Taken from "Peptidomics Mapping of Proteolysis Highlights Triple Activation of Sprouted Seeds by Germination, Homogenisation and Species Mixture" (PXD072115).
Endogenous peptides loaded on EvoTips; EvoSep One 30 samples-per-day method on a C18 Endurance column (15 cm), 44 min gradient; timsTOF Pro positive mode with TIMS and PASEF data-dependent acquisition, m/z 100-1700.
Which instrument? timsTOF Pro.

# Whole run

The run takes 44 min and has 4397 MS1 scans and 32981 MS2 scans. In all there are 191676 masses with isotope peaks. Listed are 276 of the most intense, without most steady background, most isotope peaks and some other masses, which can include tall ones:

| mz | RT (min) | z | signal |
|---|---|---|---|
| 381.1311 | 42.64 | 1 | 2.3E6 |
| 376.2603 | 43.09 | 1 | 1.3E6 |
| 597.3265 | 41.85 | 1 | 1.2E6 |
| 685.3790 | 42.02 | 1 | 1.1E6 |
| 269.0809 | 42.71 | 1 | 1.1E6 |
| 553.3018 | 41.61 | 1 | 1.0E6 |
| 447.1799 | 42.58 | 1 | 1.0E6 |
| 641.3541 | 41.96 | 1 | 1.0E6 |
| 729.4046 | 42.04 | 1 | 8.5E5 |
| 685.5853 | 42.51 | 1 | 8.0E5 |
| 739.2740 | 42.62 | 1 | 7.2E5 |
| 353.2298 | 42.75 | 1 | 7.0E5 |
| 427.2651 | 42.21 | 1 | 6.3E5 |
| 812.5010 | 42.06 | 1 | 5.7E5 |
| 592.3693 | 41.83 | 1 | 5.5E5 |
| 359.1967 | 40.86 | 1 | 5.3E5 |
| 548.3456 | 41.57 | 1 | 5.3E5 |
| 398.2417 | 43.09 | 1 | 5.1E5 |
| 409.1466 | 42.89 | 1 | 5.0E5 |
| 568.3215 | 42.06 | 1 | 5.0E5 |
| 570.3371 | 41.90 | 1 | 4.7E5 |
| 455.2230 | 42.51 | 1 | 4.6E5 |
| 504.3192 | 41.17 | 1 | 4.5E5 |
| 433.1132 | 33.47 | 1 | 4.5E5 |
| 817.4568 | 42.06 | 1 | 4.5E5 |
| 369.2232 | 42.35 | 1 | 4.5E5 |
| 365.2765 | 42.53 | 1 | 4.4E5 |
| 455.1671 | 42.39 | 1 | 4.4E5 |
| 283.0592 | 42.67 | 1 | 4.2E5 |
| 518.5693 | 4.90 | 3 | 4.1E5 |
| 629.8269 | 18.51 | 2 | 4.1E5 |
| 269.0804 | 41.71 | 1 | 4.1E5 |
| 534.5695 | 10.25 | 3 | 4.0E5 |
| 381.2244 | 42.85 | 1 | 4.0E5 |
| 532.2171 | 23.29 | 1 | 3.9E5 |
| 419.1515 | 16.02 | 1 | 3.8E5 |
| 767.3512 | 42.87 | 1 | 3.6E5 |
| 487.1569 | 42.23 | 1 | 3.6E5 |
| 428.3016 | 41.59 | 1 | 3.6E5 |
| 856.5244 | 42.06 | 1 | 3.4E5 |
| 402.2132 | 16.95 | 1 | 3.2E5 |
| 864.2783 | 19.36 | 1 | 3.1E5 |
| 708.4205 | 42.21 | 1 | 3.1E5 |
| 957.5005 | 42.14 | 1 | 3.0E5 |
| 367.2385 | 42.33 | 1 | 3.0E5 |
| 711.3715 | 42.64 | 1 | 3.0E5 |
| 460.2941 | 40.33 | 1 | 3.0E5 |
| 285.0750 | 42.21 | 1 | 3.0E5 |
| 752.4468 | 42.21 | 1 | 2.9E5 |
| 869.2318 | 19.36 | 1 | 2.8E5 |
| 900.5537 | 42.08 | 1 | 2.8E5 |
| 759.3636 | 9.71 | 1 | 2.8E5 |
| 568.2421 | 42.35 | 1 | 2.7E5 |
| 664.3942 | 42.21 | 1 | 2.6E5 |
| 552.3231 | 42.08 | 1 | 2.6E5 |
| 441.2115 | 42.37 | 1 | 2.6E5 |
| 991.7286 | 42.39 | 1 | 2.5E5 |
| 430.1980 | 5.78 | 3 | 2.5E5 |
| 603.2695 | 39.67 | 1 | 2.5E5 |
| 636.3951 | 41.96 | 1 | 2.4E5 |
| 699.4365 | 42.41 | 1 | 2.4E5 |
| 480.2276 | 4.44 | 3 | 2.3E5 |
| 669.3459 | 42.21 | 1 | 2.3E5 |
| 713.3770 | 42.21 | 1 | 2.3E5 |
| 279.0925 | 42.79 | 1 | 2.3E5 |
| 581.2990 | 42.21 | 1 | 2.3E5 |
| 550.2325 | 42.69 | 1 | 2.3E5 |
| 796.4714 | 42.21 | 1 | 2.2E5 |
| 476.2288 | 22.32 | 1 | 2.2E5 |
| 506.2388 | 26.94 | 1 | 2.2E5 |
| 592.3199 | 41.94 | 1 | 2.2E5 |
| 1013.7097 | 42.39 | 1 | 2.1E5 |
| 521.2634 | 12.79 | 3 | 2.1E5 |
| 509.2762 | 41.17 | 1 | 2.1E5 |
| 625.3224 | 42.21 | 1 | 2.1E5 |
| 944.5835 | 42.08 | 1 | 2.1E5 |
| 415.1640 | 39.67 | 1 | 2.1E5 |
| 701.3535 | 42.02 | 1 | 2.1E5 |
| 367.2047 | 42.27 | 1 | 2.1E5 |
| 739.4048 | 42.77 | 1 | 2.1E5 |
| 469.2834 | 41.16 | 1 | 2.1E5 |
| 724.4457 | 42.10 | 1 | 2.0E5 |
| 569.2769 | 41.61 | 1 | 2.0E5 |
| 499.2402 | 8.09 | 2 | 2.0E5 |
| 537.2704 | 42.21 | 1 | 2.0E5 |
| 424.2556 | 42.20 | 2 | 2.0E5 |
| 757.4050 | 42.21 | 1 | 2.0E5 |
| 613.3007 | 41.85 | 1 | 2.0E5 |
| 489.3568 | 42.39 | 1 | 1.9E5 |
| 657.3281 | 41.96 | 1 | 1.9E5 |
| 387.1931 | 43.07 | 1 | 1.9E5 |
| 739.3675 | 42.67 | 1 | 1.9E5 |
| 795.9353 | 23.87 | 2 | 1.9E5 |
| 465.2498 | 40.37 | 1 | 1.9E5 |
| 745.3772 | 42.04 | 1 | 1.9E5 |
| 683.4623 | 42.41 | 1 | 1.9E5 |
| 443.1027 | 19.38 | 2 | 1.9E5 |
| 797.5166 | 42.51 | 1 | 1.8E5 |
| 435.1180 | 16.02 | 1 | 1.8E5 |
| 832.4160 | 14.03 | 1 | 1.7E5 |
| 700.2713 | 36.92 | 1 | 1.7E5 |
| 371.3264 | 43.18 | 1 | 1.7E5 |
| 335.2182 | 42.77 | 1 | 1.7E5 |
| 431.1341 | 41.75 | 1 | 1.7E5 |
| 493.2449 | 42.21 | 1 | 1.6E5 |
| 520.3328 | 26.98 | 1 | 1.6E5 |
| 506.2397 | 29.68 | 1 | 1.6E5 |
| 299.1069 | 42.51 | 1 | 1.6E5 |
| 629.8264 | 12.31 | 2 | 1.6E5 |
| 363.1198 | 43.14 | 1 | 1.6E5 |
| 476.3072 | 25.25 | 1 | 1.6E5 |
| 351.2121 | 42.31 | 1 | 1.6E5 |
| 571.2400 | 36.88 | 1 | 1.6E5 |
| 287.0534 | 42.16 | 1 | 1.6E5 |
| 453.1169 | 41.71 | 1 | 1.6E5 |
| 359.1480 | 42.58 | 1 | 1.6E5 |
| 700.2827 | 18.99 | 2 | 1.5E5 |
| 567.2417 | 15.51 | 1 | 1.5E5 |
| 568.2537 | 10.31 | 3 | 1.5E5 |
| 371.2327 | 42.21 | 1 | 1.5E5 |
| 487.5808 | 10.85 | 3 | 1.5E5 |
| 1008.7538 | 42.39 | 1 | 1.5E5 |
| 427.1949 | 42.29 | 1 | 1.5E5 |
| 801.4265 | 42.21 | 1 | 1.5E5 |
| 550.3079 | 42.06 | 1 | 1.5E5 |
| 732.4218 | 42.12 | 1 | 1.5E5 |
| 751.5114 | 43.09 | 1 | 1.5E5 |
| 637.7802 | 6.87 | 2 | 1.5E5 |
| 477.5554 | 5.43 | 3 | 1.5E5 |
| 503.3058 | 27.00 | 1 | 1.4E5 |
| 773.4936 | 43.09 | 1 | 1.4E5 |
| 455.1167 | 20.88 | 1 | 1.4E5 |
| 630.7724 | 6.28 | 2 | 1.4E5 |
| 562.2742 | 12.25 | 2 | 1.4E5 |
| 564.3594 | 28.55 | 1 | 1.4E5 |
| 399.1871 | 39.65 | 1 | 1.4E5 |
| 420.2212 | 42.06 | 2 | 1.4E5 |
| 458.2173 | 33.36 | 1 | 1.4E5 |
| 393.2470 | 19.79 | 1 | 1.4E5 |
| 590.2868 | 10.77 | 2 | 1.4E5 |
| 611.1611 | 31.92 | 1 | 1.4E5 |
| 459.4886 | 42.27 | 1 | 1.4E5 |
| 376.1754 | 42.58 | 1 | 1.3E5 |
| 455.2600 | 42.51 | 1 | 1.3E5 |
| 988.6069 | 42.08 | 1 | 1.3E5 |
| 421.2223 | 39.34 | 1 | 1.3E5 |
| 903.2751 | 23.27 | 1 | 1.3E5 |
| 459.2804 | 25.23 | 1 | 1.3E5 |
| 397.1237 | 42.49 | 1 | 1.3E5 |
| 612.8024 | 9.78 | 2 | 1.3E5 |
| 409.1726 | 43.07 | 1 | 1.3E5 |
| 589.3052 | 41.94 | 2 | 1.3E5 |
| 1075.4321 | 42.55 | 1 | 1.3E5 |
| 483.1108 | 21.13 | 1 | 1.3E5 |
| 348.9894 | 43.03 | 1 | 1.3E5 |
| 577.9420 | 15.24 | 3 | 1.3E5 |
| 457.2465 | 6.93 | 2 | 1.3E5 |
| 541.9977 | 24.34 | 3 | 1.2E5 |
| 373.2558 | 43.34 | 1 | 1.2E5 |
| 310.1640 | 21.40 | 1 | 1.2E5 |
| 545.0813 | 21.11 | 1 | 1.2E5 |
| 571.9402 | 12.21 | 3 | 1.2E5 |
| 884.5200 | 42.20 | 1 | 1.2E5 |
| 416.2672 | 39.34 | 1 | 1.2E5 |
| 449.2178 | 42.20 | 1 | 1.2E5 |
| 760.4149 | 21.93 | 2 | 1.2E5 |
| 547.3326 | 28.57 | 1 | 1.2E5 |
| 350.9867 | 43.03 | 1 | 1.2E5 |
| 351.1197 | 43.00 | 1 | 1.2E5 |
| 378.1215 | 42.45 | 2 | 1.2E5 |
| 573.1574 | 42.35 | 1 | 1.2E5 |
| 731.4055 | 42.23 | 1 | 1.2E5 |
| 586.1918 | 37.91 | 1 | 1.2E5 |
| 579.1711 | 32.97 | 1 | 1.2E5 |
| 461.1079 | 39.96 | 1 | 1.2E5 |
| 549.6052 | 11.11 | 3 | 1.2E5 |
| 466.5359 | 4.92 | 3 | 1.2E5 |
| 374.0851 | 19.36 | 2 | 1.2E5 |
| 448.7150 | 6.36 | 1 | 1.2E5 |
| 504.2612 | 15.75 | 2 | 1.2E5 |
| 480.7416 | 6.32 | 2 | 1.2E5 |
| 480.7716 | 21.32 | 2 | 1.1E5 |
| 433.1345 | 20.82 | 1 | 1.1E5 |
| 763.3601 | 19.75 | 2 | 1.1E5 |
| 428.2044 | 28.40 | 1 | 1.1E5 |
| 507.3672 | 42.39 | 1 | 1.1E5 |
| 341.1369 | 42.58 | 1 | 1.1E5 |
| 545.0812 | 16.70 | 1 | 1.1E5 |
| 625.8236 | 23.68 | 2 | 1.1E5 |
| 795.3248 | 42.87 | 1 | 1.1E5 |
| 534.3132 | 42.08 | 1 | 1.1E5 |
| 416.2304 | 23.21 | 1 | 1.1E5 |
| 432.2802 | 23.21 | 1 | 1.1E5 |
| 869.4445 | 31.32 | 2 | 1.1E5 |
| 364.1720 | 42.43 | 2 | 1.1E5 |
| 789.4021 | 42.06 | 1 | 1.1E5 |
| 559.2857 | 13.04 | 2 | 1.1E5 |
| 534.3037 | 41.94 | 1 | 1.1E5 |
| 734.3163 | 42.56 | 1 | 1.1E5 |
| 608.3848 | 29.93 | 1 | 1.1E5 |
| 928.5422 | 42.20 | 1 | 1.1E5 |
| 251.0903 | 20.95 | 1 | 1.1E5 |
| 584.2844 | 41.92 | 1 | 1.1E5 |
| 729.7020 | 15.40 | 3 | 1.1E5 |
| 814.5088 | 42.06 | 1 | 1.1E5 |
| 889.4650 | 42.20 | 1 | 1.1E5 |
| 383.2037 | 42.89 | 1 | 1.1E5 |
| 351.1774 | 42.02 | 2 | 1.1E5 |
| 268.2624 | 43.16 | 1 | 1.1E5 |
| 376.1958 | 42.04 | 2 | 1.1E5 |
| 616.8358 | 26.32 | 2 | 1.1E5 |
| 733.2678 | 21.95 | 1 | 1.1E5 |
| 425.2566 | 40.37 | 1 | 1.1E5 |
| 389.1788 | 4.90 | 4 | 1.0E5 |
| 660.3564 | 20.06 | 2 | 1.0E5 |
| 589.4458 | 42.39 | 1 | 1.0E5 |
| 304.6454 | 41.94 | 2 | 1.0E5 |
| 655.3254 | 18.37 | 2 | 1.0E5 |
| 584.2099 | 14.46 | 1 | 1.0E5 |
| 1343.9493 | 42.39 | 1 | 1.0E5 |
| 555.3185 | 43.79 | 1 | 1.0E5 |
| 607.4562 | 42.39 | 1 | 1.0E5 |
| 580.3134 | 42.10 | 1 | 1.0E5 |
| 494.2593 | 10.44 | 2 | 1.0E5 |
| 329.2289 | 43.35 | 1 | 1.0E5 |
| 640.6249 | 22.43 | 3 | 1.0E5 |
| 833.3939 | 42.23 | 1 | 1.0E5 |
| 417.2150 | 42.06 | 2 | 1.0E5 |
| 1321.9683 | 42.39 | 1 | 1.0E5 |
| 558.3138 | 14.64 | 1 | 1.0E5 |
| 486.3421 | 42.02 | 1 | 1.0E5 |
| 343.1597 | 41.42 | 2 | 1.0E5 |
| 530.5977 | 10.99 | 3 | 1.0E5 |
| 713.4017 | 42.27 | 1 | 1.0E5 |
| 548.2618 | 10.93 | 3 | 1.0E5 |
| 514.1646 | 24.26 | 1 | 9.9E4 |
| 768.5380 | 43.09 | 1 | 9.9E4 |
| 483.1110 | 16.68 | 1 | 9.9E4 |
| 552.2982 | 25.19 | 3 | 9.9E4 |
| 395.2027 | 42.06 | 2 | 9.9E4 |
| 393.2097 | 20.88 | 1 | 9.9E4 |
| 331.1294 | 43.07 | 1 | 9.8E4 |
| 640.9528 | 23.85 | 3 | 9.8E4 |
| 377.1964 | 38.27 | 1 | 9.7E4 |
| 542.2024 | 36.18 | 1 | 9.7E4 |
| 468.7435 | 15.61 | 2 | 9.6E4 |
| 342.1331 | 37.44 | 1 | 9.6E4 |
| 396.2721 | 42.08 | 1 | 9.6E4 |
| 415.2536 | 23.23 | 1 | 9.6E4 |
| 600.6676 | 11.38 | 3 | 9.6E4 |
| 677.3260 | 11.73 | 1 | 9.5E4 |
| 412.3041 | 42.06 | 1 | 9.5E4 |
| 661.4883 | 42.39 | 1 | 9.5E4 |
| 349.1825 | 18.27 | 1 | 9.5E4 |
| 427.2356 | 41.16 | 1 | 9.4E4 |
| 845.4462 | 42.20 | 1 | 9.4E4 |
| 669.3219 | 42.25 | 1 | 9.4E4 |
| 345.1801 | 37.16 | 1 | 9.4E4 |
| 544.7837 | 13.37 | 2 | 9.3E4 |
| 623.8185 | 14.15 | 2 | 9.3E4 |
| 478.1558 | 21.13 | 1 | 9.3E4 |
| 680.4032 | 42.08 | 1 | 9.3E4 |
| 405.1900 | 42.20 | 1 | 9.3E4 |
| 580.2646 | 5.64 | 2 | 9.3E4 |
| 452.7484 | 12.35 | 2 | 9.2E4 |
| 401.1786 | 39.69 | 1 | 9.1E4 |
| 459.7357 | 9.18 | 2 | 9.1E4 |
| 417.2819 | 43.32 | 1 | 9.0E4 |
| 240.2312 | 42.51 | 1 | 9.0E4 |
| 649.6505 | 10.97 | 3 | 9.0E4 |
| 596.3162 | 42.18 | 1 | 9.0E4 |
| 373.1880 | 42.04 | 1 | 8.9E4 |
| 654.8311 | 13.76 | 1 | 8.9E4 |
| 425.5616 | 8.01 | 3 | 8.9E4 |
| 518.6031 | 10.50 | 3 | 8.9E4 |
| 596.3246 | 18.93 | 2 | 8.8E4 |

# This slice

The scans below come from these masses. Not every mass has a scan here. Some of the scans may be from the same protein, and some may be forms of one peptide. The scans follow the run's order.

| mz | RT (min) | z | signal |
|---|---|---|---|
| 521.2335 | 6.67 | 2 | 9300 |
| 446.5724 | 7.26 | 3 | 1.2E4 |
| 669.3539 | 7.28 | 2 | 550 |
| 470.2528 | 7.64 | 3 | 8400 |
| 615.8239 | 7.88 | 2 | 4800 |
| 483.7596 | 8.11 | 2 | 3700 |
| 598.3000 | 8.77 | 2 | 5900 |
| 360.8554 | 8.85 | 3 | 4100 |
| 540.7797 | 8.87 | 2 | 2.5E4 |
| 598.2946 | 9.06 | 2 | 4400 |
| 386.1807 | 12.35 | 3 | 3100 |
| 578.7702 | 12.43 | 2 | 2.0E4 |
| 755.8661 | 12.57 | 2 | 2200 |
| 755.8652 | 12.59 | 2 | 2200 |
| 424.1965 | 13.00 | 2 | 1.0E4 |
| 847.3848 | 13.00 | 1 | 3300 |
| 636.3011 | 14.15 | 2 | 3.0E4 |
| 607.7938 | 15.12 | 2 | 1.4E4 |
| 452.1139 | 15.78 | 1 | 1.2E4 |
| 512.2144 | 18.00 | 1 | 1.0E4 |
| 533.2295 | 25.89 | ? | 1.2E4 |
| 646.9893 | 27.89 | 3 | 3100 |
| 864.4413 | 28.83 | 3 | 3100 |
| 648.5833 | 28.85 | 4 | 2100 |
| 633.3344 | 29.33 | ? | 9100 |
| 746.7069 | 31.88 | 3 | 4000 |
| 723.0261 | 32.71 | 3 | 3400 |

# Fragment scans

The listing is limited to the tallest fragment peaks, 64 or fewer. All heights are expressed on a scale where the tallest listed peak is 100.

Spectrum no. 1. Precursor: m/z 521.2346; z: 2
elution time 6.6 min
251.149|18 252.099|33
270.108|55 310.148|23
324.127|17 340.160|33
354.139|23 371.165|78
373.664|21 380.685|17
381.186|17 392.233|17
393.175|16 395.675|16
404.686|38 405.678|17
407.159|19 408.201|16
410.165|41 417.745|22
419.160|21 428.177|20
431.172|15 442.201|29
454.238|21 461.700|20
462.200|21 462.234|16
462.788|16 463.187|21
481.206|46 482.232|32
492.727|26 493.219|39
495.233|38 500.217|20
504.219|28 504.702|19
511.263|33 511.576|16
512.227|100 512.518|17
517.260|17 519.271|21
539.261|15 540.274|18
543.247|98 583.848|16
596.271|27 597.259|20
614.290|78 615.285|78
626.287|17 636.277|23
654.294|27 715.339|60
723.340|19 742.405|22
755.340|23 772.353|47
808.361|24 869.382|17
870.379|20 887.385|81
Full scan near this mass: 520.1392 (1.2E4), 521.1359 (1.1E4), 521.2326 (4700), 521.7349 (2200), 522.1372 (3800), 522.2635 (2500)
Peak identities: 371.165 y3+ +HNT, 442.201 y4+ +A, 543.247 y5+ +T, 614.290 y6+ +A, 715.339 y7+ +T, 772.353 y8+ +G, 887.385 y9+ +D, 492.727 y10++ +P, 270.108 b3+ +GPD, 428.177 b5+ +GT, 808.361 b9+, 404.686 b9++, 461.700 b10++ +N, 354.139 y3-NH3+, 596.271 y6-H2O+, 597.259 y6-NH3+, 755.340 y8-NH3+, 869.382 y9-H2O+, 252.099 b3-H2O+, 410.165 b5-H2O+, 481.206 b6-H2O+, 395.675 b9-H2O++, 512.227 precursor-H2O++, 310.148 int. TAH, 381.186 int. ATAH, 462.200 b10++ isotope
Peptide candidates:
1. GPDGTATAHNT, 99%
Source protein: LEA 4 protein (LOC101506718, E7BSD7)

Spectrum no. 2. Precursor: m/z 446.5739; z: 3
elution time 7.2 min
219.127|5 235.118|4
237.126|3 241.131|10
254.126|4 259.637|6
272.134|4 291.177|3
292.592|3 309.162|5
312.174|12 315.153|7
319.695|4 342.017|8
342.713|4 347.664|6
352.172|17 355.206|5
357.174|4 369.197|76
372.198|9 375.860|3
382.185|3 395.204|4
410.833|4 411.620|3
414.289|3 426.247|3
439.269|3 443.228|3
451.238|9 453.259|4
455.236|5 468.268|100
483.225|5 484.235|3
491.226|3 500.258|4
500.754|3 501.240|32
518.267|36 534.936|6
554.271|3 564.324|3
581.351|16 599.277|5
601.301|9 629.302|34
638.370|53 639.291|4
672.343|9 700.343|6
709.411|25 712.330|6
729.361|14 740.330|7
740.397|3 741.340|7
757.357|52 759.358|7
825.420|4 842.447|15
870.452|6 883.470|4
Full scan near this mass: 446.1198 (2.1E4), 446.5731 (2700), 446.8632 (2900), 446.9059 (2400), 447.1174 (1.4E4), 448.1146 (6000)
Peak identities: 312.174 y2+ +HR, 369.197 y3+ +G, 468.268 y4+ +V, 581.351 y5+ +I, 291.177 y5++, 638.370 y6+ +G, 319.695 y6++, 709.411 y7+ +A, 355.206 y7++, 372.198 b3+ +TRN, 501.240 b4+ +E, 629.302 b5+ +Q, 315.153 b5++, 700.343 b6+ +A, 757.357 b7+ +G, 870.452 b8+ +I, 352.172 y3-NH3+, 451.238 y4-NH3+, 564.324 y5-NH3+, 241.131 b2-NH3+, 483.225 b4-H2O+, 740.330 b7-NH3+, 601.301 a5+, 672.343 a6+, 729.361 a7+, 842.447 a8+
Peptide candidates:
1. TRNEQAGIVGHR, 99%
Source protein: Late embryogenesis abundant protein D-34-like (LOC101515330, A0A1S2XYX3)

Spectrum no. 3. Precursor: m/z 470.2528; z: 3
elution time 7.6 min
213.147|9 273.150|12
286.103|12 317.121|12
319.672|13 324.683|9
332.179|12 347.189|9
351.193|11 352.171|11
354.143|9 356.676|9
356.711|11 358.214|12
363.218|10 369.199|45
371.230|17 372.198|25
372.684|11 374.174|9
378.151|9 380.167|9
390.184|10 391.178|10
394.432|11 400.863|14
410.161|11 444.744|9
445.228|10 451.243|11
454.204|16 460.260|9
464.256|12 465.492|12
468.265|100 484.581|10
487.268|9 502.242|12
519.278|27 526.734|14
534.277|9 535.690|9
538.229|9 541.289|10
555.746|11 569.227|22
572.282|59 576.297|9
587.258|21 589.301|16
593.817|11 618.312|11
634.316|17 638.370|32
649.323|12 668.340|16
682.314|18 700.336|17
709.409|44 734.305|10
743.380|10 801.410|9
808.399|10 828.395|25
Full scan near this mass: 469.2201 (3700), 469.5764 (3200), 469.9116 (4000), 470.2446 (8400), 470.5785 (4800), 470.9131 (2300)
Against scan 2, the neutral mass is about 71.04 Da heavier. Recurring here: that scan's y3+, y4+, y6+ and y7+. Moved by the same mass: that scan's b4+ to 572.282 (b5+ here), b5+ to 700.336 (b6+ here), b7+ to 828.395 (b8+ here).
Peak identities: 369.199 y3+ +GHR, 468.265 y4+ +V, 638.370 y6+ +GI, 709.409 y7+ +A, 572.282 b5+, 700.336 b6+ +Q, 828.395 b8+ +AG, 352.171 y3-NH3+, 451.243 y4-NH3+, 372.198 int. TRN
Peptide candidates:
1. ATRNEQAGIVGHR, 99%
Source protein: Late embryogenesis abundant protein D-34-like (LOC101515330, A0A1S2XYX3)

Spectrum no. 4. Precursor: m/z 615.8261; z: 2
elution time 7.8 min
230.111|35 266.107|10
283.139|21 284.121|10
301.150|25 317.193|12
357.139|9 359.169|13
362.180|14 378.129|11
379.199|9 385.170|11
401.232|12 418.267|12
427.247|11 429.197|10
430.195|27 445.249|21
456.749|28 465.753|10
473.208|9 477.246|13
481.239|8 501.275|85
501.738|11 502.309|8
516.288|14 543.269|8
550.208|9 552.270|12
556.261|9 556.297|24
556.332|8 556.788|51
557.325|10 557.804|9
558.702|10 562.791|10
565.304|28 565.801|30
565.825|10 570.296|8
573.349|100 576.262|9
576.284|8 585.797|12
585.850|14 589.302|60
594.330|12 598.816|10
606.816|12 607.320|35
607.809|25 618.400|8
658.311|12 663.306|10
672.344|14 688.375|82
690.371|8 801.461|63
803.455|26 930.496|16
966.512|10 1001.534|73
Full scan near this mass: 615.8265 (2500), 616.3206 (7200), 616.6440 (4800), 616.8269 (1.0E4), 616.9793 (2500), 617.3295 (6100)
Peak identities: 317.193 y3+ +AAR, 445.249 y4+ +Q, 573.349 y5+ +K, 688.375 y6+ +D, 801.461 y7+ +L, 401.232 y7++, 930.496 y8+ +E, 465.753 y8++, 1001.534 y9+ +A, 501.275 y9++, 565.304 y10++ +Q, 230.111 b2+ +TQ, 301.150 b3+ +A, 430.195 b4+ +E, 543.269 b5+ +L, 658.311 b6+ +D, 456.749 y8-H2O++, 556.297 y10-H2O++, 556.788 y10-NH3++, 283.139 b3-H2O+, 284.121 b3-NH3+, 606.816 precursor-H2O++, 607.320 precursor-NH3++, 429.197 int. AELD, 565.801 y10++ isotope
Peptide candidates:
1. TQAELDKQAAR, 99%
Source protein: LEA 4 protein (LOC101506718, E7BSD7)

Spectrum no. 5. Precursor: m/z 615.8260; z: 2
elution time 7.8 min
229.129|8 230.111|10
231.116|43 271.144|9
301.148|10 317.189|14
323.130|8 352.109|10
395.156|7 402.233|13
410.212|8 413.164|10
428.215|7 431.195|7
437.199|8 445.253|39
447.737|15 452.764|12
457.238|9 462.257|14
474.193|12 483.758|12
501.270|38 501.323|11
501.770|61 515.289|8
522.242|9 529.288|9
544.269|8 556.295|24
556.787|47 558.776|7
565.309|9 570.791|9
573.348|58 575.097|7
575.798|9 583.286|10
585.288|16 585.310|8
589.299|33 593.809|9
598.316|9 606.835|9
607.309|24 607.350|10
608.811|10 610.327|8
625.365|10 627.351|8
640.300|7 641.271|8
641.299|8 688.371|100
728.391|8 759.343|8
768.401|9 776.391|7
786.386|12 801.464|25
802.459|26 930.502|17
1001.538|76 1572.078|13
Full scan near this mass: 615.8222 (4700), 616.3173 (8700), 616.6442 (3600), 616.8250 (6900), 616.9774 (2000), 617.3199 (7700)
Same precursor as scan 4 and at about the same time. The peaks in common include that scan's y4+, y5+, y6+, y7+, y8+, y9+, y9++ and y10++.
Peak identities: 317.189 y3+ +AAR, 445.253 y4+ +Q, 573.348 y5+ +K, 688.371 y6+ +D, 801.464 y7+ +L, 930.502 y8+ +E, 1001.538 y9+ +A, 501.270 y9++, 565.309 y10++ +Q, 230.111 b2+ +TQ, 301.148 b3+ +A, 786.386 b7+, 229.129 y2-NH3+, 457.238 y8-NH3++, 556.295 y10-H2O++, 556.787 y10-NH3++, 413.164 b4-NH3+, 640.300 b6-H2O+, 641.271 b6-NH3+, 768.401 b7-H2O+, 607.309 precursor-NH3++
Peptide candidates:
1. TQAELDKQAAR, 99%
Source protein: LEA 4 protein (LOC101506718, E7BSD7)

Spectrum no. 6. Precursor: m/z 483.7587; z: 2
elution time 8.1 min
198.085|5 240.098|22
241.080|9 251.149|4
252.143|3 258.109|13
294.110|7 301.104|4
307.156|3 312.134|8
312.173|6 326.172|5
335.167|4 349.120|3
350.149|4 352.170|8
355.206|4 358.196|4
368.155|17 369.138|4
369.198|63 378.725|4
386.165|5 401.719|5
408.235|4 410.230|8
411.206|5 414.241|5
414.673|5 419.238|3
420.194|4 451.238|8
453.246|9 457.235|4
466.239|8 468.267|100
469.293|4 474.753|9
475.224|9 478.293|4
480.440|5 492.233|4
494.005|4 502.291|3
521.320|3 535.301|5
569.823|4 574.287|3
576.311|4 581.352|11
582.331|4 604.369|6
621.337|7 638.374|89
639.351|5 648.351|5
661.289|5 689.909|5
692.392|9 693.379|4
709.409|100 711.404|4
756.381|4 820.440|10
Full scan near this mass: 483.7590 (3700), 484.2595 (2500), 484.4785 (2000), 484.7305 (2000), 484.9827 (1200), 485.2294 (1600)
Against scan 2, this peptide measures about 371.20 Da lighter. Shared peaks include scan 2's y2+, y3+, y4+, y5+, y6+, y7+ and y7++. Moved by the same mass: scan 2's b5+ to 258.109 (b2+ here), b7+ to 386.165 (b4+ here).
Peak identities: 312.173 y2+ +HR, 369.198 y3+ +G, 468.267 y4+ +V, 581.352 y5+ +I, 638.374 y6+ +G, 709.409 y7+ +A, 355.206 y7++, 419.238 y8++ +Q, 258.109 b2+ +EQ, 386.165 b4+ +AG, 352.170 y3-NH3+, 451.238 y4-NH3+, 692.392 y7-NH3+, 820.440 y8-NH3+, 240.098 b2-H2O+, 241.080 b2-NH3+, 368.155 b4-H2O+, 369.138 b4-NH3+, 474.753 precursor-H2O++
Peptide candidates:
1. EQAGIVGHR, 99%
Source protein: Late embryogenesis abundant protein D-34-like (LOC101515330, A0A1S2XYX3)

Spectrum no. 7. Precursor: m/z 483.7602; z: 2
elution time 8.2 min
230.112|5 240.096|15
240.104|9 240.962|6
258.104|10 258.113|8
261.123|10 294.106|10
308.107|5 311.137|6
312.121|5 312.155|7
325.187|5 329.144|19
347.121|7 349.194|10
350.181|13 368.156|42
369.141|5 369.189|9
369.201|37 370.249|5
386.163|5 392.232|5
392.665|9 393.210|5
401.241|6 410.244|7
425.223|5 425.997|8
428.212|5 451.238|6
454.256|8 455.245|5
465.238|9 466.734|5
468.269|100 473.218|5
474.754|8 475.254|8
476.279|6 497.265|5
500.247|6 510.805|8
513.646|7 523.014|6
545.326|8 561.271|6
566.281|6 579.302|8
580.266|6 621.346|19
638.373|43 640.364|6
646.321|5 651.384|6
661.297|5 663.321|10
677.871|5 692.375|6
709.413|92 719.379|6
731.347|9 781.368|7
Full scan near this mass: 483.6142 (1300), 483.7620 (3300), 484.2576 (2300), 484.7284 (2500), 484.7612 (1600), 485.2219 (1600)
Same precursor as scan 6 and at about the same time. Recurring here: scan 6's b2+, b4+, y3+, y4+, y6+ and y7+.
Peak identities: 369.201 y3+ +GHR, 468.269 y4+ +V, 638.373 y6+ +GI, 709.413 y7+ +A, 258.104 b2+ +EQ, 329.144 b3+ +A, 386.163 b4+ +G, 451.238 y4-NH3+, 621.346 y6-NH3+, 692.375 y7-NH3+, 240.096 b2-H2O+, 311.137 b3-H2O+, 312.121 b3-NH3+, 368.156 b4-H2O+, 369.141 b4-NH3+, 230.112 a2+, 474.754 precursor-H2O++, 475.254 precursor-NH3++
Peptide candidates:
1. EQAGIVGHR, 99%
Source protein: Late embryogenesis abundant protein D-34-like (LOC101515330, A0A1S2XYX3)

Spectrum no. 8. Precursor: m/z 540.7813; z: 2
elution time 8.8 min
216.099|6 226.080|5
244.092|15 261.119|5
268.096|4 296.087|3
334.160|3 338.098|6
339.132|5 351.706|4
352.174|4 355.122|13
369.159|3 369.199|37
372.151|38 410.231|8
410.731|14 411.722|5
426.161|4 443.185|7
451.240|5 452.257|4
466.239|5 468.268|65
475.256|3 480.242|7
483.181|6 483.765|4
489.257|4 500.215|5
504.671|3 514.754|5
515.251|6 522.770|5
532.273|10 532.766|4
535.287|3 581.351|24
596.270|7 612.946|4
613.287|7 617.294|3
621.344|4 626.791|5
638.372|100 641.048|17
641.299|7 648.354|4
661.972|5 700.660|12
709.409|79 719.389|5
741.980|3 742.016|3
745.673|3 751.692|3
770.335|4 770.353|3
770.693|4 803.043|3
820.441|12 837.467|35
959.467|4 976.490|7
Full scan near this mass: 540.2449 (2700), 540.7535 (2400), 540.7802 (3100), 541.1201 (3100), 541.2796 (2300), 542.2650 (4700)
Relative to scan 7, the neutral mass is about 114.04 Da heavier. The peaks in common include scan 7's y3+, y4+, y6+ and y7+. Moved by the same mass: that scan's b2+ to 372.151 (b3+ here), b3+ to 443.185 (b4+ here).
Peak identities: 369.199 y3+ +GHR, 468.268 y4+ +V, 581.351 y5+ +I, 638.372 y6+ +G, 709.409 y7+ +A, 837.467 y8+ +Q, 244.092 b2+ +NE, 372.151 b3+ +Q, 443.185 b4+ +A, 613.287 b6+ +GI, 352.174 y3-NH3+, 451.240 y4-NH3+, 621.344 y6-NH3+, 820.441 y8-NH3+, 226.080 b2-H2O+, 355.122 b3-NH3+, 426.161 b4-NH3+, 483.181 b5-NH3+, 596.270 b6-NH3+, 216.099 a2+
Peptide candidates:
1. NEQAGIVGHR, 99%
Source protein: Late embryogenesis abundant protein D-34-like (LOC101515330, A0A1S2XYX3)

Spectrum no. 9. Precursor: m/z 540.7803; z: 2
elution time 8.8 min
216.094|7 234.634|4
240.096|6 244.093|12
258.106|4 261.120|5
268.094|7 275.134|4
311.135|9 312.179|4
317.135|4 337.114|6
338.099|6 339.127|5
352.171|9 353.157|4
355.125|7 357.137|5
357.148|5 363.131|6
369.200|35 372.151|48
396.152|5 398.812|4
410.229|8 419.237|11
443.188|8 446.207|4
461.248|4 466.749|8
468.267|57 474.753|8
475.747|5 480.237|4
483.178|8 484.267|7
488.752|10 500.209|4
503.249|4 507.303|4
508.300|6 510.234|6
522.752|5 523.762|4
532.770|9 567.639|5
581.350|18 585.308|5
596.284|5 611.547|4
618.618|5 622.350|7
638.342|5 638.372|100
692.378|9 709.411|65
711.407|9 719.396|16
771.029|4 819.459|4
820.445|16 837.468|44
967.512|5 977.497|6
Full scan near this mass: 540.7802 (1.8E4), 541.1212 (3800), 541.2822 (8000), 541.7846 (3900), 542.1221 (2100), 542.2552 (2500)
The same precursor as scan 8 and at about the same time. Shared peaks include scan 8's b3+, b4+, y3+, y4+, y5+, y6+, y7+ and y8+.
Peak identities: 312.179 y2+ +HR, 369.200 y3+ +G, 468.267 y4+ +V, 581.350 y5+ +I, 638.372 y6+ +G, 709.411 y7+ +A, 837.468 y8+ +Q, 419.237 y8++, 244.093 b2+ +NE, 372.151 b3+ +Q, 443.188 b4+ +A, 500.209 b5+ +G, 352.171 y3-NH3+, 692.378 y7-NH3+, 820.445 y8-NH3+, 474.753 y9-H2O++, 355.125 b3-NH3+, 483.178 b5-NH3+, 240.096 int. EQ-H2O, 258.106 int. EQ
Peptide candidates:
1. NEQAGIVGHR, 99%
Source protein: Late embryogenesis abundant protein D-34-like (LOC101515330, A0A1S2XYX3)

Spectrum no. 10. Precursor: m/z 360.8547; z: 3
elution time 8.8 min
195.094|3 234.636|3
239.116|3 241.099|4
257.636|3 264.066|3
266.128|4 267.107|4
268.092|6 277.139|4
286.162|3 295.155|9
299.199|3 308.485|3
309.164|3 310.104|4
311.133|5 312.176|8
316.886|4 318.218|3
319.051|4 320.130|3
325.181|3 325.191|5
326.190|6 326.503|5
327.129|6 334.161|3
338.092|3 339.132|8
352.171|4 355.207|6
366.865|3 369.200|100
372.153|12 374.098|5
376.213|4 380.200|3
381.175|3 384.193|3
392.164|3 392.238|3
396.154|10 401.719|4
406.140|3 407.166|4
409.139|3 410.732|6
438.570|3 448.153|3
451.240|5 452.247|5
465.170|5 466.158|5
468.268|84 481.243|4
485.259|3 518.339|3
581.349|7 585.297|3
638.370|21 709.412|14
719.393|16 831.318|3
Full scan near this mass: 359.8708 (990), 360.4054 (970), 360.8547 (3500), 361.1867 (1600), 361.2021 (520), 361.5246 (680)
The same neutral mass as scan 9, at another charge and at about the same time. The peaks in common include scan 9's b3+, y2+, y3+, y4+, y5+, y6+ and y7+.
Peak identities: 312.176 y2+ +HR, 369.200 y3+ +G, 468.268 y4+ +V, 234.636 y4++, 581.349 y5+ +I, 638.370 y6+ +G, 709.412 y7+ +A, 355.207 y7++, 372.153 b3+ +NEQ, 295.155 y2-NH3+, 352.171 y3-NH3+, 451.240 y4-NH3+
Peptide candidates:
1. NEQAGIVGHR, 99%
Source protein: Late embryogenesis abundant protein D-34-like (LOC101515330, A0A1S2XYX3)

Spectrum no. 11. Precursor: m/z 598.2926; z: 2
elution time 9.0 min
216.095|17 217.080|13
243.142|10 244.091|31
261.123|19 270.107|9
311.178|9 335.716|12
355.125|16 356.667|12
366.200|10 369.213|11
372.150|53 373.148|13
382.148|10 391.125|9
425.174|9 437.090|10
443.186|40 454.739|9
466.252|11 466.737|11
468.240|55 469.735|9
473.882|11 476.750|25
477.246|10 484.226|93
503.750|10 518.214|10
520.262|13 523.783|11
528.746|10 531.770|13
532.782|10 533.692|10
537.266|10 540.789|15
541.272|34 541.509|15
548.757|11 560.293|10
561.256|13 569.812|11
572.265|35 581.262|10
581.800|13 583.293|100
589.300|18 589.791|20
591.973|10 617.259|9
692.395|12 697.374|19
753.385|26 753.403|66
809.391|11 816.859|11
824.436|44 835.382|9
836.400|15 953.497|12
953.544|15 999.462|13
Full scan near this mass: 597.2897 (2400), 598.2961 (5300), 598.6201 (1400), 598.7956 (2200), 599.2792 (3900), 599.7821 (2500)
Against scan 8, this peptide measures about 115.02 Da heavier. Recurring here: that scan's b2+, b3+ and b4+. Shifted by that mass: that scan's y3+ to 484.226 (y4+ here), y4+ to 583.293 (y5+ here), y6+ to 753.403 (y7+ here), y7+ to 824.436 (y8+ here).
Peak identities: 484.226 y4+, 583.293 y5+ +V, 753.403 y7+ +GI, 824.436 y8+ +A, 476.750 y9++ +Q, 541.272 y10++ +E, 244.091 b2+ +NE, 372.150 b3+ +Q, 443.186 b4+ +A, 531.770 b10++, 468.240 y9-NH3++, 355.125 b3-NH3+, 425.174 b4-H2O+, 216.095 a2+
Peptide candidates:
1. NEQAGIVGHRD, 99%
Source protein: Late embryogenesis abundant protein D-34-like (LOC101515330, A0A1S2XYX3)

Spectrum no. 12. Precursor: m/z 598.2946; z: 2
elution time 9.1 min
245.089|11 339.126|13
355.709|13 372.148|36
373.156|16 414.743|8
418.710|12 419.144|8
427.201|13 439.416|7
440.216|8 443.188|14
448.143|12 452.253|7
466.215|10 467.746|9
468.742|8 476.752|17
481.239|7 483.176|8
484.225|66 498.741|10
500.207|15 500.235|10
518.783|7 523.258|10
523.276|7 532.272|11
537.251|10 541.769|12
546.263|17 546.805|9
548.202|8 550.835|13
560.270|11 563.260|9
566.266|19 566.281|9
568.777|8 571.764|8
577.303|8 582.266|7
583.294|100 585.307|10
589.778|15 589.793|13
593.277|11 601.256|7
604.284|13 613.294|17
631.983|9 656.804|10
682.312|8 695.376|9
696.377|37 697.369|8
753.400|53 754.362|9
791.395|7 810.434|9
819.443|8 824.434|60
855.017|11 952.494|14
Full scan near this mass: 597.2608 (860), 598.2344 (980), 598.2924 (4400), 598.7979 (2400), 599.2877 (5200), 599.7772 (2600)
Same precursor as scan 11 and at about the same time. Recurring here: scan 11's b3+, b4+, y4+, y5+, y7+, y8+ and y9++.
Peak identities: 427.201 y3+ +HRD, 484.225 y4+ +G, 583.294 y5+ +V, 696.377 y6+ +I, 753.400 y7+ +G, 824.434 y8+ +A, 952.494 y9+ +Q, 476.752 y9++, 372.148 b3+ +NEQ, 443.188 b4+ +A, 500.207 b5+ +G, 613.294 b6+ +I, 466.215 y4-H2O+, 566.266 y5-NH3+, 467.746 y9-H2O++, 532.272 y10-H2O++, 483.176 b5-NH3+, 523.258 b10-NH3++, 589.778 precursor-NH3++
Peptide candidates:
1. NEQAGIVGHRD, 99%
Source protein: Late embryogenesis abundant protein D-34-like (LOC101515330, A0A1S2XYX3)

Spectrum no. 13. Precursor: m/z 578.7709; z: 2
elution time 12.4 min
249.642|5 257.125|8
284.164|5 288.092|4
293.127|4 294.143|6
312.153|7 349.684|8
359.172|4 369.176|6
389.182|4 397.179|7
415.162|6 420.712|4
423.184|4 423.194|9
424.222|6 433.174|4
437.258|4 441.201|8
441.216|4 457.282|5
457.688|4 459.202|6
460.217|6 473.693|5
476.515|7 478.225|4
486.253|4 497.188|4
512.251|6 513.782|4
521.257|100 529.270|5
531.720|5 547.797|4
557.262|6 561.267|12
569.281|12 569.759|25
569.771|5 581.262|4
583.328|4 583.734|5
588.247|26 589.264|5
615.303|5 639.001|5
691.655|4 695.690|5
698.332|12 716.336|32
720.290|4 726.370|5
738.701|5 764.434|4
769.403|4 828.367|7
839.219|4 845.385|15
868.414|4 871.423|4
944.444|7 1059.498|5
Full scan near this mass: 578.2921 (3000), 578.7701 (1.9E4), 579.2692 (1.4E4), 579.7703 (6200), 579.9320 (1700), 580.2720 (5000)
Peak identities: 257.125 y2+ +TH, 459.202 y4+ +MA, 588.247 y5+ +E, 716.336 y6+ +K, 845.385 y7+ +E, 423.194 y7++, 944.444 y8+ +V, 521.257 y9++ +P, 312.153 b3+ +DPV, 441.201 b4+ +E, 698.332 b6+ +KE, 828.367 y7-NH3+, 512.251 y9-H2O++, 294.143 b3-H2O+, 423.184 b4-H2O+, 284.164 a3+, 569.759 precursor-H2O++, 389.182 int. KEM, 433.174 int. EMAT, 486.253 int. VEKE
Peptide candidates:
1. DPVEKEMATH, 99%
Source protein: LEA 4 protein (LOC101506718, E7BSD7)

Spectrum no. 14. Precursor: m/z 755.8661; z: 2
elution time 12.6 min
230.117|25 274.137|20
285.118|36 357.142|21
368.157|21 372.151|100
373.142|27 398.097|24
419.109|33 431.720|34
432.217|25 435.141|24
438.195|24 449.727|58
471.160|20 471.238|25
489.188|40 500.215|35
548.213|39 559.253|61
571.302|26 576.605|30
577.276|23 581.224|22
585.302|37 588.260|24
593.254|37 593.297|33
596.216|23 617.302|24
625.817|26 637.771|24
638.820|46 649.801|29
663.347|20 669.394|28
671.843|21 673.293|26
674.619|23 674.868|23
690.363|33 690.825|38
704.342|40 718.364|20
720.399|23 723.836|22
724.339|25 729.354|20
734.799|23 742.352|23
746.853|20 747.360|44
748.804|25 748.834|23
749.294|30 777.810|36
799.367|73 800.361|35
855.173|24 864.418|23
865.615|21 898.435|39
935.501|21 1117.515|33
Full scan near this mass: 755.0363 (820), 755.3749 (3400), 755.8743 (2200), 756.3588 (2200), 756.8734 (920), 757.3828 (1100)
Against scan 12, the neutral mass is about 315.14 Da heavier. Recurring here: that scan's b3+ and b5+. Shifted by that mass: that scan's y3+ to 742.352 (y6+ here), y4+ to 799.367 (y7+ here), y5+ to 898.435 (y8+ here).
Peak identities: 742.352 y6+, 799.367 y7+ +G, 898.435 y8+ +V, 449.727 y8++, 372.151 b3+ +NEQ, 500.215 b5+ +AG, 638.820 b12++, 588.260 y5-NH3+, 724.339 y6-H2O+, 625.817 y12-NH3++, 746.853 precursor-H2O++, 747.360 precursor-NH3++
Peptide candidates:
1. NEQAGIVGHRDVTD, 85%
Source protein: Late embryogenesis abundant protein D-34-like (LOC101515330, A0A1S2XYX3)

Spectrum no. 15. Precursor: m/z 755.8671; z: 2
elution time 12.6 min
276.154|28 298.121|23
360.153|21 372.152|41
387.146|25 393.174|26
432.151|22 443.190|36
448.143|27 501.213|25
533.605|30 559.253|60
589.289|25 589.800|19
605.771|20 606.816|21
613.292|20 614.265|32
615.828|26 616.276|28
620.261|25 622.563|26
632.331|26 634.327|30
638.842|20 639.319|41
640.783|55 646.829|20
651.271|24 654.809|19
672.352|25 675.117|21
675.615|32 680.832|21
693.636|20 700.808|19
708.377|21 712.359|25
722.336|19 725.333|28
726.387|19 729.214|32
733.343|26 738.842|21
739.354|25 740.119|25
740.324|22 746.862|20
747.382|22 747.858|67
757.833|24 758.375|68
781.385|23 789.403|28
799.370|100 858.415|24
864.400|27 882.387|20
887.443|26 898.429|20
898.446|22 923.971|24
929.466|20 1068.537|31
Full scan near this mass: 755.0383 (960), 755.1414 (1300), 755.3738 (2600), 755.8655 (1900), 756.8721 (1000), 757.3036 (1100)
The same precursor as scan 14 and at about the same time. Shared peaks include scan 14's b3+, y7+ and y8+.
Peak identities: 799.370 y7+, 898.446 y8+ +V, 1068.537 y10+ +GI, 634.327 y12++ +QA, 372.152 b3+ +NEQ, 443.190 b4+ +A, 613.292 b6+ +GI, 712.359 b7+ +V, 589.289 b11++, 725.333 y6-NH3+, 680.832 b13-NH3++, 746.862 precursor-H2O++
Peptide candidates:
1. NEQAGIVGHRDVTD, 80%
Source protein: Late embryogenesis abundant protein D-34-like (LOC101515330, A0A1S2XYX3), if the peptide is right

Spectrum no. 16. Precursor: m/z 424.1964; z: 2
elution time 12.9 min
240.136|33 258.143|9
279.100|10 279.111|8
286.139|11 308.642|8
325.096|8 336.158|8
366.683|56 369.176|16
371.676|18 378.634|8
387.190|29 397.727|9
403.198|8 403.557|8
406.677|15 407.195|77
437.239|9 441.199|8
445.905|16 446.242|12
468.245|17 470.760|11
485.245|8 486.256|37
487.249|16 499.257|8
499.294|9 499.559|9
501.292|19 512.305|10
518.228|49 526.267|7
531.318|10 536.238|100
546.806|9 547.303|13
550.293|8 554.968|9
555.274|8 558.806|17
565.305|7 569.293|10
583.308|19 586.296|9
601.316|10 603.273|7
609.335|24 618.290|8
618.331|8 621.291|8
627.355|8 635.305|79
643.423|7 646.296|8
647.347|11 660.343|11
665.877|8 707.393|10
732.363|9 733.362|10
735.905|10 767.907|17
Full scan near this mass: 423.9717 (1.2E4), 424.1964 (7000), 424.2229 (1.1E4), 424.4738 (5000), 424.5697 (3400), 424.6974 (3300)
Against scan 13, this peptide measures about 309.15 Da lighter. Shared peaks include that scan's b4+. Moved by the same mass, divided by the ion's charge: scan 13's y5+ to 279.100 (y2+ here), y6+ to 407.195 (y3+ here), y7+ to 536.238 (y4+ here), y8+ to 635.305 (y5+ here), y9++ to 366.683 (y6++ here).
Peak identities: 279.100 y2+ +EM, 407.195 y3+ +K, 536.238 y4+ +E, 635.305 y5+ +V, 732.363 y6+ +P, 366.683 y6++, 441.199 b4+, 569.293 b5+ +K, 518.228 y4-H2O+, 369.176 int. EKE-H2O, 387.190 int. EKE, 486.256 int. VEKE, 583.308 int. PVEKE
Peptide candidates:
1. DPVEKEM, 99%
Source protein: LEA 4 protein (LOC101506718, E7BSD7)

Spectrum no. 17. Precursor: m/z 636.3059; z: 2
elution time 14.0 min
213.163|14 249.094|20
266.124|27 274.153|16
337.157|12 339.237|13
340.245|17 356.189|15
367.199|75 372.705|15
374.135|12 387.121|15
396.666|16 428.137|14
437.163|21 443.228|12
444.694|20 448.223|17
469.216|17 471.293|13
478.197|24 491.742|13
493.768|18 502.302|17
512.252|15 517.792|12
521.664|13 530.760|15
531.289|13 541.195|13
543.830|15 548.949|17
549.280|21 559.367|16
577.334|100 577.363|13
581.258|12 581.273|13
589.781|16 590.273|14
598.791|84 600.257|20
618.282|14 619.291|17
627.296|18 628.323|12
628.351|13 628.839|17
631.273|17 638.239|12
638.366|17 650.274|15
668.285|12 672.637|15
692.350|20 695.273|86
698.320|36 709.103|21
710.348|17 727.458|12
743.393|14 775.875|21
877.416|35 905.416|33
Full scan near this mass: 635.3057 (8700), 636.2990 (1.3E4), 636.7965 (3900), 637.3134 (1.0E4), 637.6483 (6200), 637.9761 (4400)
Peak identities: 367.199 y3+ +KYG, 577.334 y5+ +PI, 692.350 y6+ +D, 266.124 b2+ +HQ, 337.157 b3+ +A, 695.273 b6+ +DQD, 396.666 b7++ +P, 905.416 b8+ +I, 598.791 b10++ +KY, 249.094 b2-NH3+, 444.694 b8-NH3++, 589.781 b10-H2O++, 590.273 b10-NH3++, 877.416 a8+, 627.296 precursor-H2O++, 339.237 int. PIK, 502.302 int. PIKY
Peptide candidates:
1. HQADQDPIKYG, 99%
Source protein: Late embryogenesis abundant protein D-34-like (LOC101515330, A0A1S2XYX3)

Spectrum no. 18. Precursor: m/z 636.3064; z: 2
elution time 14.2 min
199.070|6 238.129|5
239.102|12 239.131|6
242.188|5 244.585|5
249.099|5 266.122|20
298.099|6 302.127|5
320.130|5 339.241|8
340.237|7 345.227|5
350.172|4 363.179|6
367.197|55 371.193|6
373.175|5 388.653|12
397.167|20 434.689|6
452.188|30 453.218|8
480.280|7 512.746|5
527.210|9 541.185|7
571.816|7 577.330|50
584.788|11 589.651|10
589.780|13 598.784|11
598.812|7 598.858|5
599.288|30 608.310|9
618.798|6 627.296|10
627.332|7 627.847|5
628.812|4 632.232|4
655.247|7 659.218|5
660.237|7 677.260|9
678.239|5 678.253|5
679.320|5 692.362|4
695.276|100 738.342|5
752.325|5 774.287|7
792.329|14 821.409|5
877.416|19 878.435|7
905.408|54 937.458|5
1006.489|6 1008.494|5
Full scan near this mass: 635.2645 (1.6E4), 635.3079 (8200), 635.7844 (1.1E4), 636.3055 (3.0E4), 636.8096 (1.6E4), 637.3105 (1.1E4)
The same precursor as scan 17 and at about the same time. Recurring here: scan 17's b2+, b6+, b8+, b10++, y3+, y5+ and y6+.
Peak identities: 239.102 y2+ +YG, 367.197 y3+ +K, 480.280 y4+ +I, 577.330 y5+ +P, 692.362 y6+ +D, 1006.489 y9+ +ADQ, 266.122 b2+ +HQ, 452.188 b4+ +AD, 695.276 b6+ +QD, 792.329 b7+ +P, 905.408 b8+ +I, 453.218 b8++, 598.784 b10++ +KY, 350.172 y3-NH3+, 249.099 b2-NH3+, 320.130 b3-NH3+, 677.260 b6-H2O+, 678.253 b6-NH3+, 589.780 b10-H2O++, 238.129 a2+, 877.416 a8+, 627.296 precursor-H2O++, 242.188 int. IK, 339.241 int. PIK
Peptide candidates:
1. HQADQDPIKYG, 99%
Source protein: Late embryogenesis abundant protein D-34-like (LOC101515330, A0A1S2XYX3)

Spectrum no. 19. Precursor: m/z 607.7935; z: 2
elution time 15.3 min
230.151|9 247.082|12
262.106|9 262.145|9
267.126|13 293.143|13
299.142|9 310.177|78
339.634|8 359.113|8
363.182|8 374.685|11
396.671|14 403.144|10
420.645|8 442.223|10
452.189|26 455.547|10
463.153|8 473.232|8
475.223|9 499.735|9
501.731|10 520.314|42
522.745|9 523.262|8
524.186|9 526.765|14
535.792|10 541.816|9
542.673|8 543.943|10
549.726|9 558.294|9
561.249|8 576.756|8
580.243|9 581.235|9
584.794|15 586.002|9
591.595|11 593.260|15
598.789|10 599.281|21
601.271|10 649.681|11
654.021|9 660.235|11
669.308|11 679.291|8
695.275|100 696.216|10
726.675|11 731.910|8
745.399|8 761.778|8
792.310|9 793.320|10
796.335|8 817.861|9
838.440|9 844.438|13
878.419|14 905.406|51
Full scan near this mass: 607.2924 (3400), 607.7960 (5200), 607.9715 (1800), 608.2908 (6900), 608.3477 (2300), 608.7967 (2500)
Against scan 17, this peptide measures about 57.02 Da lighter. The peaks in common include scan 17's b6+, b7++ and b8+. Shifted by that mass: scan 17's y3+ to 310.177 (y2+ here), y5+ to 520.314 (y4+ here).
Peak identities: 310.177 y2+ +KY, 520.314 y4+ +PI, 878.419 y7+ +DQD, 452.189 b4+, 580.243 b5+ +Q, 695.275 b6+ +D, 396.671 b7++ +P, 905.406 b8+ +I, 745.399 y6-H2O+, 339.634 b6-NH3++, 598.789 precursor-H2O++, 599.281 precursor-NH3++
Peptide candidates:
1. HQADQDPIKY, 99%
Source protein: Late embryogenesis abundant protein D-34-like (LOC101515330, A0A1S2XYX3)

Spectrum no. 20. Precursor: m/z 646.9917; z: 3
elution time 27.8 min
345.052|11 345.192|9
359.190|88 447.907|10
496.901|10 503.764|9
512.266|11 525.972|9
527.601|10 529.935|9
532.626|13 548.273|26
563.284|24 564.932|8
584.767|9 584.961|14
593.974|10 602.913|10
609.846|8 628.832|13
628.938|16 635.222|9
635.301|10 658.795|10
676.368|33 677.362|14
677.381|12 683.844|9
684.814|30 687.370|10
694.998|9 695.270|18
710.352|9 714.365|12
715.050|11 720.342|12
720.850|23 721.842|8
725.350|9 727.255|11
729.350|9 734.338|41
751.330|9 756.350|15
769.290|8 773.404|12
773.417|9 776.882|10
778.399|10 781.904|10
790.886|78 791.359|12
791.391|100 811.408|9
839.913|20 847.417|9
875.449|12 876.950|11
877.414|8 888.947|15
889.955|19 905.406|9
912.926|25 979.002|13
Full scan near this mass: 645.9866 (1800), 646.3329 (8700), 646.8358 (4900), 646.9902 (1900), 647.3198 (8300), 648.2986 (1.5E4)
Peak identities: 359.190 y4+, 695.270 b6+, 905.406 b8+ +PI, 684.814 b12++, 734.338 b13++ +V, 790.886 b14++ +L, 888.947 b16++ +PV, 877.414 a8+, 791.391 b14++ isotope
Peptide candidates:
1. HQADQDPIKYGDVLPVSG, 90%
Source protein: Late embryogenesis abundant protein D-34-like (LOC101515330, A0A1S2XYX3)

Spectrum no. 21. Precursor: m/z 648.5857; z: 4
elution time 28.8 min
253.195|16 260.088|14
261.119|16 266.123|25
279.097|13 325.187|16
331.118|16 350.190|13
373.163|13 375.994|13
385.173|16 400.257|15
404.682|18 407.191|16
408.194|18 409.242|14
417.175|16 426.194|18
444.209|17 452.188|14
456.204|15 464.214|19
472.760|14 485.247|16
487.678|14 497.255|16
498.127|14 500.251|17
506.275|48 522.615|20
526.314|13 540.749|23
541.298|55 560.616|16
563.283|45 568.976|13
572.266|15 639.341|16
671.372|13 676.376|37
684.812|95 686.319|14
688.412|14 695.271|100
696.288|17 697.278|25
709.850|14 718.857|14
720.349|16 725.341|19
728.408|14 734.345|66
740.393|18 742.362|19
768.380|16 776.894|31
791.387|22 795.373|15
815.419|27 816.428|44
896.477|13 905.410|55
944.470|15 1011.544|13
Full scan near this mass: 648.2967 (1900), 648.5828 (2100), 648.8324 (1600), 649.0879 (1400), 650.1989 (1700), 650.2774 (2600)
Relative to scan 20, the neutral mass is about 652.36 Da heavier. Shared peaks include scan 20's b6+, b8+, b12++ and b13++. Shifted by that mass: scan 20's y4+ to 1011.544 (y10+ here).
Peak identities: 671.372 y6+, 815.419 y8+ +SG, 1011.544 y10+ +PV, 506.275 y10++, 266.123 b2+ +HQ, 452.188 b4+ +AD, 695.271 b6+ +QD, 905.410 b8+ +PI, 684.812 b12++, 734.345 b13++ +V, 896.477 y9-H2O+, 444.209 b8-H2O++, 725.341 b13-H2O++, 260.088 int. SGD, 456.204 int. PVSGD, 464.214 int. KYGD
Peptide candidates:
1. HQADQDPIKYGDVLPVSGDLAQKP, 90%
Source protein: Late embryogenesis abundant protein D-34-like (LOC101515330, A0A1S2XYX3)

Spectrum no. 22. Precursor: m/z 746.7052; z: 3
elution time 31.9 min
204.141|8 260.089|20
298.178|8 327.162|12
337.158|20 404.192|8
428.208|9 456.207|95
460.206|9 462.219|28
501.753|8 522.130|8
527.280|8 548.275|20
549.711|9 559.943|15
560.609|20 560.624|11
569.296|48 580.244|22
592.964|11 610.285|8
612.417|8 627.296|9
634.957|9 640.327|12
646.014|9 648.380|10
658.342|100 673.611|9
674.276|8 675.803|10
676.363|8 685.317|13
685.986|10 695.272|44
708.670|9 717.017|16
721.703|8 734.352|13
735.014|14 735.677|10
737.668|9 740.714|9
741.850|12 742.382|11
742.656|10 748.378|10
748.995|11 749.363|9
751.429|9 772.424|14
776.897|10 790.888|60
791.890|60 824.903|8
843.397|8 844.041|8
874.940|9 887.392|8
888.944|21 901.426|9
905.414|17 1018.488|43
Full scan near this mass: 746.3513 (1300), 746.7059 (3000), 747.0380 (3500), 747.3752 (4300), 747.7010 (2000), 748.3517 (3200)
Against scan 20, this peptide measures about 299.14 Da heavier. The peaks in common include that scan's b6+, b8+, b13++, b14++ and b16++. Shifted by that mass: scan 20's y4+ to 658.342 (y7+ here).
Peak identities: 462.219 y5+, 658.342 y7+ +PV, 772.424 y15++, 337.158 b3+ +HQA, 580.244 b5+ +DQ, 695.272 b6+ +D, 905.414 b8+ +PI, 627.296 b11++ +KYG, 734.352 b13++ +DV, 790.888 b14++ +L, 888.944 b16++ +PV, 1018.488 b19++ +SGD, 640.327 y7-H2O+, 887.392 b8-H2O+, 675.803 b12-H2O++, 740.714 precursor-H2O+++, 260.089 int. SGD, 456.207 int. PVSGD, 569.296 int. PVSGDL
Peptide candidates:
1. HQADQDPIKYGDVLPVSGDLA, 90%
Source protein: Late embryogenesis abundant protein D-34-like (LOC101515330, A0A1S2XYX3)

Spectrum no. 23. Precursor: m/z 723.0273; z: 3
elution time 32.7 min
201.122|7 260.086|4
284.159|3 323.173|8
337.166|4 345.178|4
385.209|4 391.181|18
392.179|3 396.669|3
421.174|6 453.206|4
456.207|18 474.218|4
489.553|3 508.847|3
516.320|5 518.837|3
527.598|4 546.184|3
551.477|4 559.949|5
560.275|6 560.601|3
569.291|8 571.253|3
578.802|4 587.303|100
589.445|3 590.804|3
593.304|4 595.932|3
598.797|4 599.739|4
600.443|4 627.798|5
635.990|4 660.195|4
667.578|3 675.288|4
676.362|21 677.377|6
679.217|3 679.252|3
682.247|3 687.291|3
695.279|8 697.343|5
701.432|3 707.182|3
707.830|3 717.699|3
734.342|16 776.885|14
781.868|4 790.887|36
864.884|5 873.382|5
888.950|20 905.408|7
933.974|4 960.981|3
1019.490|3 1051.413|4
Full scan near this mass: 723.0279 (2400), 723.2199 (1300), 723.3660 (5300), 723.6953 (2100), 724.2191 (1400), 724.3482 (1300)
Compared with scan 22, the neutral mass is about 71.03 Da lighter. Shared peaks include that scan's b3+, b6+, b8+, b13++, b14++ and b16++. Shifted by that mass: that scan's y5+ to 391.181 (y4+ here), y7+ to 587.303 (y6+ here).
Peak identities: 391.181 y4+, 587.303 y6+ +PV, 337.166 b3+ +HQA, 695.279 b6+ +DQD, 396.669 b7++ +P, 905.408 b8+ +I, 453.206 b8++, 598.797 b10++ +KY, 734.342 b13++ +GDV, 790.887 b14++ +L, 888.950 b16++ +PV, 960.981 b18++ +SG, 569.291 y6-H2O+, 781.868 b14-H2O++, 260.086 int. SGD, 284.159 int. PVS, 385.209 int. GDVL, 456.207 int. PVSGD
Peptide candidates:
1. HQADQDPIKYGDVLPVSGDL, 90%
Source protein: Late embryogenesis abundant protein D-34-like (LOC101515330, A0A1S2XYX3)

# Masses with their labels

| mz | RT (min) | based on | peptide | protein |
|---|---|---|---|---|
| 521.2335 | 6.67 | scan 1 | GPDGTATAHNT | LEA 4 protein (E7BSD7) |
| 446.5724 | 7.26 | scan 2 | TRNEQAGIVGHR | Late embryogenesis abundant protein D-34-like (A0A1S2XYX3) |
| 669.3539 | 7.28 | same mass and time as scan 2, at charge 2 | TRNEQAGIVGHR | Late embryogenesis abundant protein D-34-like (A0A1S2XYX3) |
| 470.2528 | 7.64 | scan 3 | ATRNEQAGIVGHR | Late embryogenesis abundant protein D-34-like (A0A1S2XYX3) |
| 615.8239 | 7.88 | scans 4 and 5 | TQAELDKQAAR | LEA 4 protein (E7BSD7) |
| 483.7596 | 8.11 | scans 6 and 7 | EQAGIVGHR | Late embryogenesis abundant protein D-34-like (A0A1S2XYX3) |
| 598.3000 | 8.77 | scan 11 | NEQAGIVGHRD | Late embryogenesis abundant protein D-34-like (A0A1S2XYX3) |
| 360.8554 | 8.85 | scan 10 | NEQAGIVGHR | Late embryogenesis abundant protein D-34-like (A0A1S2XYX3) |
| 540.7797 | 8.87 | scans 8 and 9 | NEQAGIVGHR | Late embryogenesis abundant protein D-34-like (A0A1S2XYX3) |
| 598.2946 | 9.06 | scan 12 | NEQAGIVGHRD | Late embryogenesis abundant protein D-34-like (A0A1S2XYX3) |
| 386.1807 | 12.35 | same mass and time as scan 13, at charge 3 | DPVEKEMATH | LEA 4 protein (E7BSD7) |
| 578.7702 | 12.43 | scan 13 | DPVEKEMATH | LEA 4 protein (E7BSD7) |
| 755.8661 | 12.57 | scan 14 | NEQAGIVGHRDVTD | Late embryogenesis abundant protein D-34-like (A0A1S2XYX3) |
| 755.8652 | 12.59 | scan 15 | NEQAGIVGHRDVTD (uncertain) | Late embryogenesis abundant protein D-34-like (A0A1S2XYX3), if the peptide is right |
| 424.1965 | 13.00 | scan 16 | DPVEKEM | LEA 4 protein (E7BSD7) |
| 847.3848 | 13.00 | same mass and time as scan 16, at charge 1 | DPVEKEM | LEA 4 protein (E7BSD7) |
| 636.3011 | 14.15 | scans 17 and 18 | HQADQDPIKYG | Late embryogenesis abundant protein D-34-like (A0A1S2XYX3) |
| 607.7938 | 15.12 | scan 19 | HQADQDPIKY | Late embryogenesis abundant protein D-34-like (A0A1S2XYX3) |
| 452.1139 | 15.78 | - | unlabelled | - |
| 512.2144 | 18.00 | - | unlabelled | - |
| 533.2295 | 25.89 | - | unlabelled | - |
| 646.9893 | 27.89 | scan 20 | HQADQDPIKYGDVLPVSG | Late embryogenesis abundant protein D-34-like (A0A1S2XYX3) |
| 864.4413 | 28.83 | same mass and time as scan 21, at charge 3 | HQADQDPIKYGDVLPVSGDLAQKP | Late embryogenesis abundant protein D-34-like (A0A1S2XYX3) |
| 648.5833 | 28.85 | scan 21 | HQADQDPIKYGDVLPVSGDLAQKP | Late embryogenesis abundant protein D-34-like (A0A1S2XYX3) |
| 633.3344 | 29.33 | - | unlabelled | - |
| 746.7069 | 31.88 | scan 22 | HQADQDPIKYGDVLPVSGDLA | Late embryogenesis abundant protein D-34-like (A0A1S2XYX3) |
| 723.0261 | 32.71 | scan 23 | HQADQDPIKYGDVLPVSGDL | Late embryogenesis abundant protein D-34-like (A0A1S2XYX3) |

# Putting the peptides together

- Scans 1, 4, 5, 13 and 16: 4 peptides of LEA 4 protein (LOC101506718, E7BSD7). These scans cover residues 44-53, 60-70 and 124-134 of its 152 residues.
- Scans 2, 3, 6, 7, 8, 9, 10, 11, 12, 14, 17, 18, 19, 20, 21, 22 and 23: 12 peptides of Late embryogenesis abundant protein D-34-like (LOC101515330, A0A1S2XYX3). These scans cover residues 9-32 and 65-81 of its 260 residues. Scan 15 may belong here too.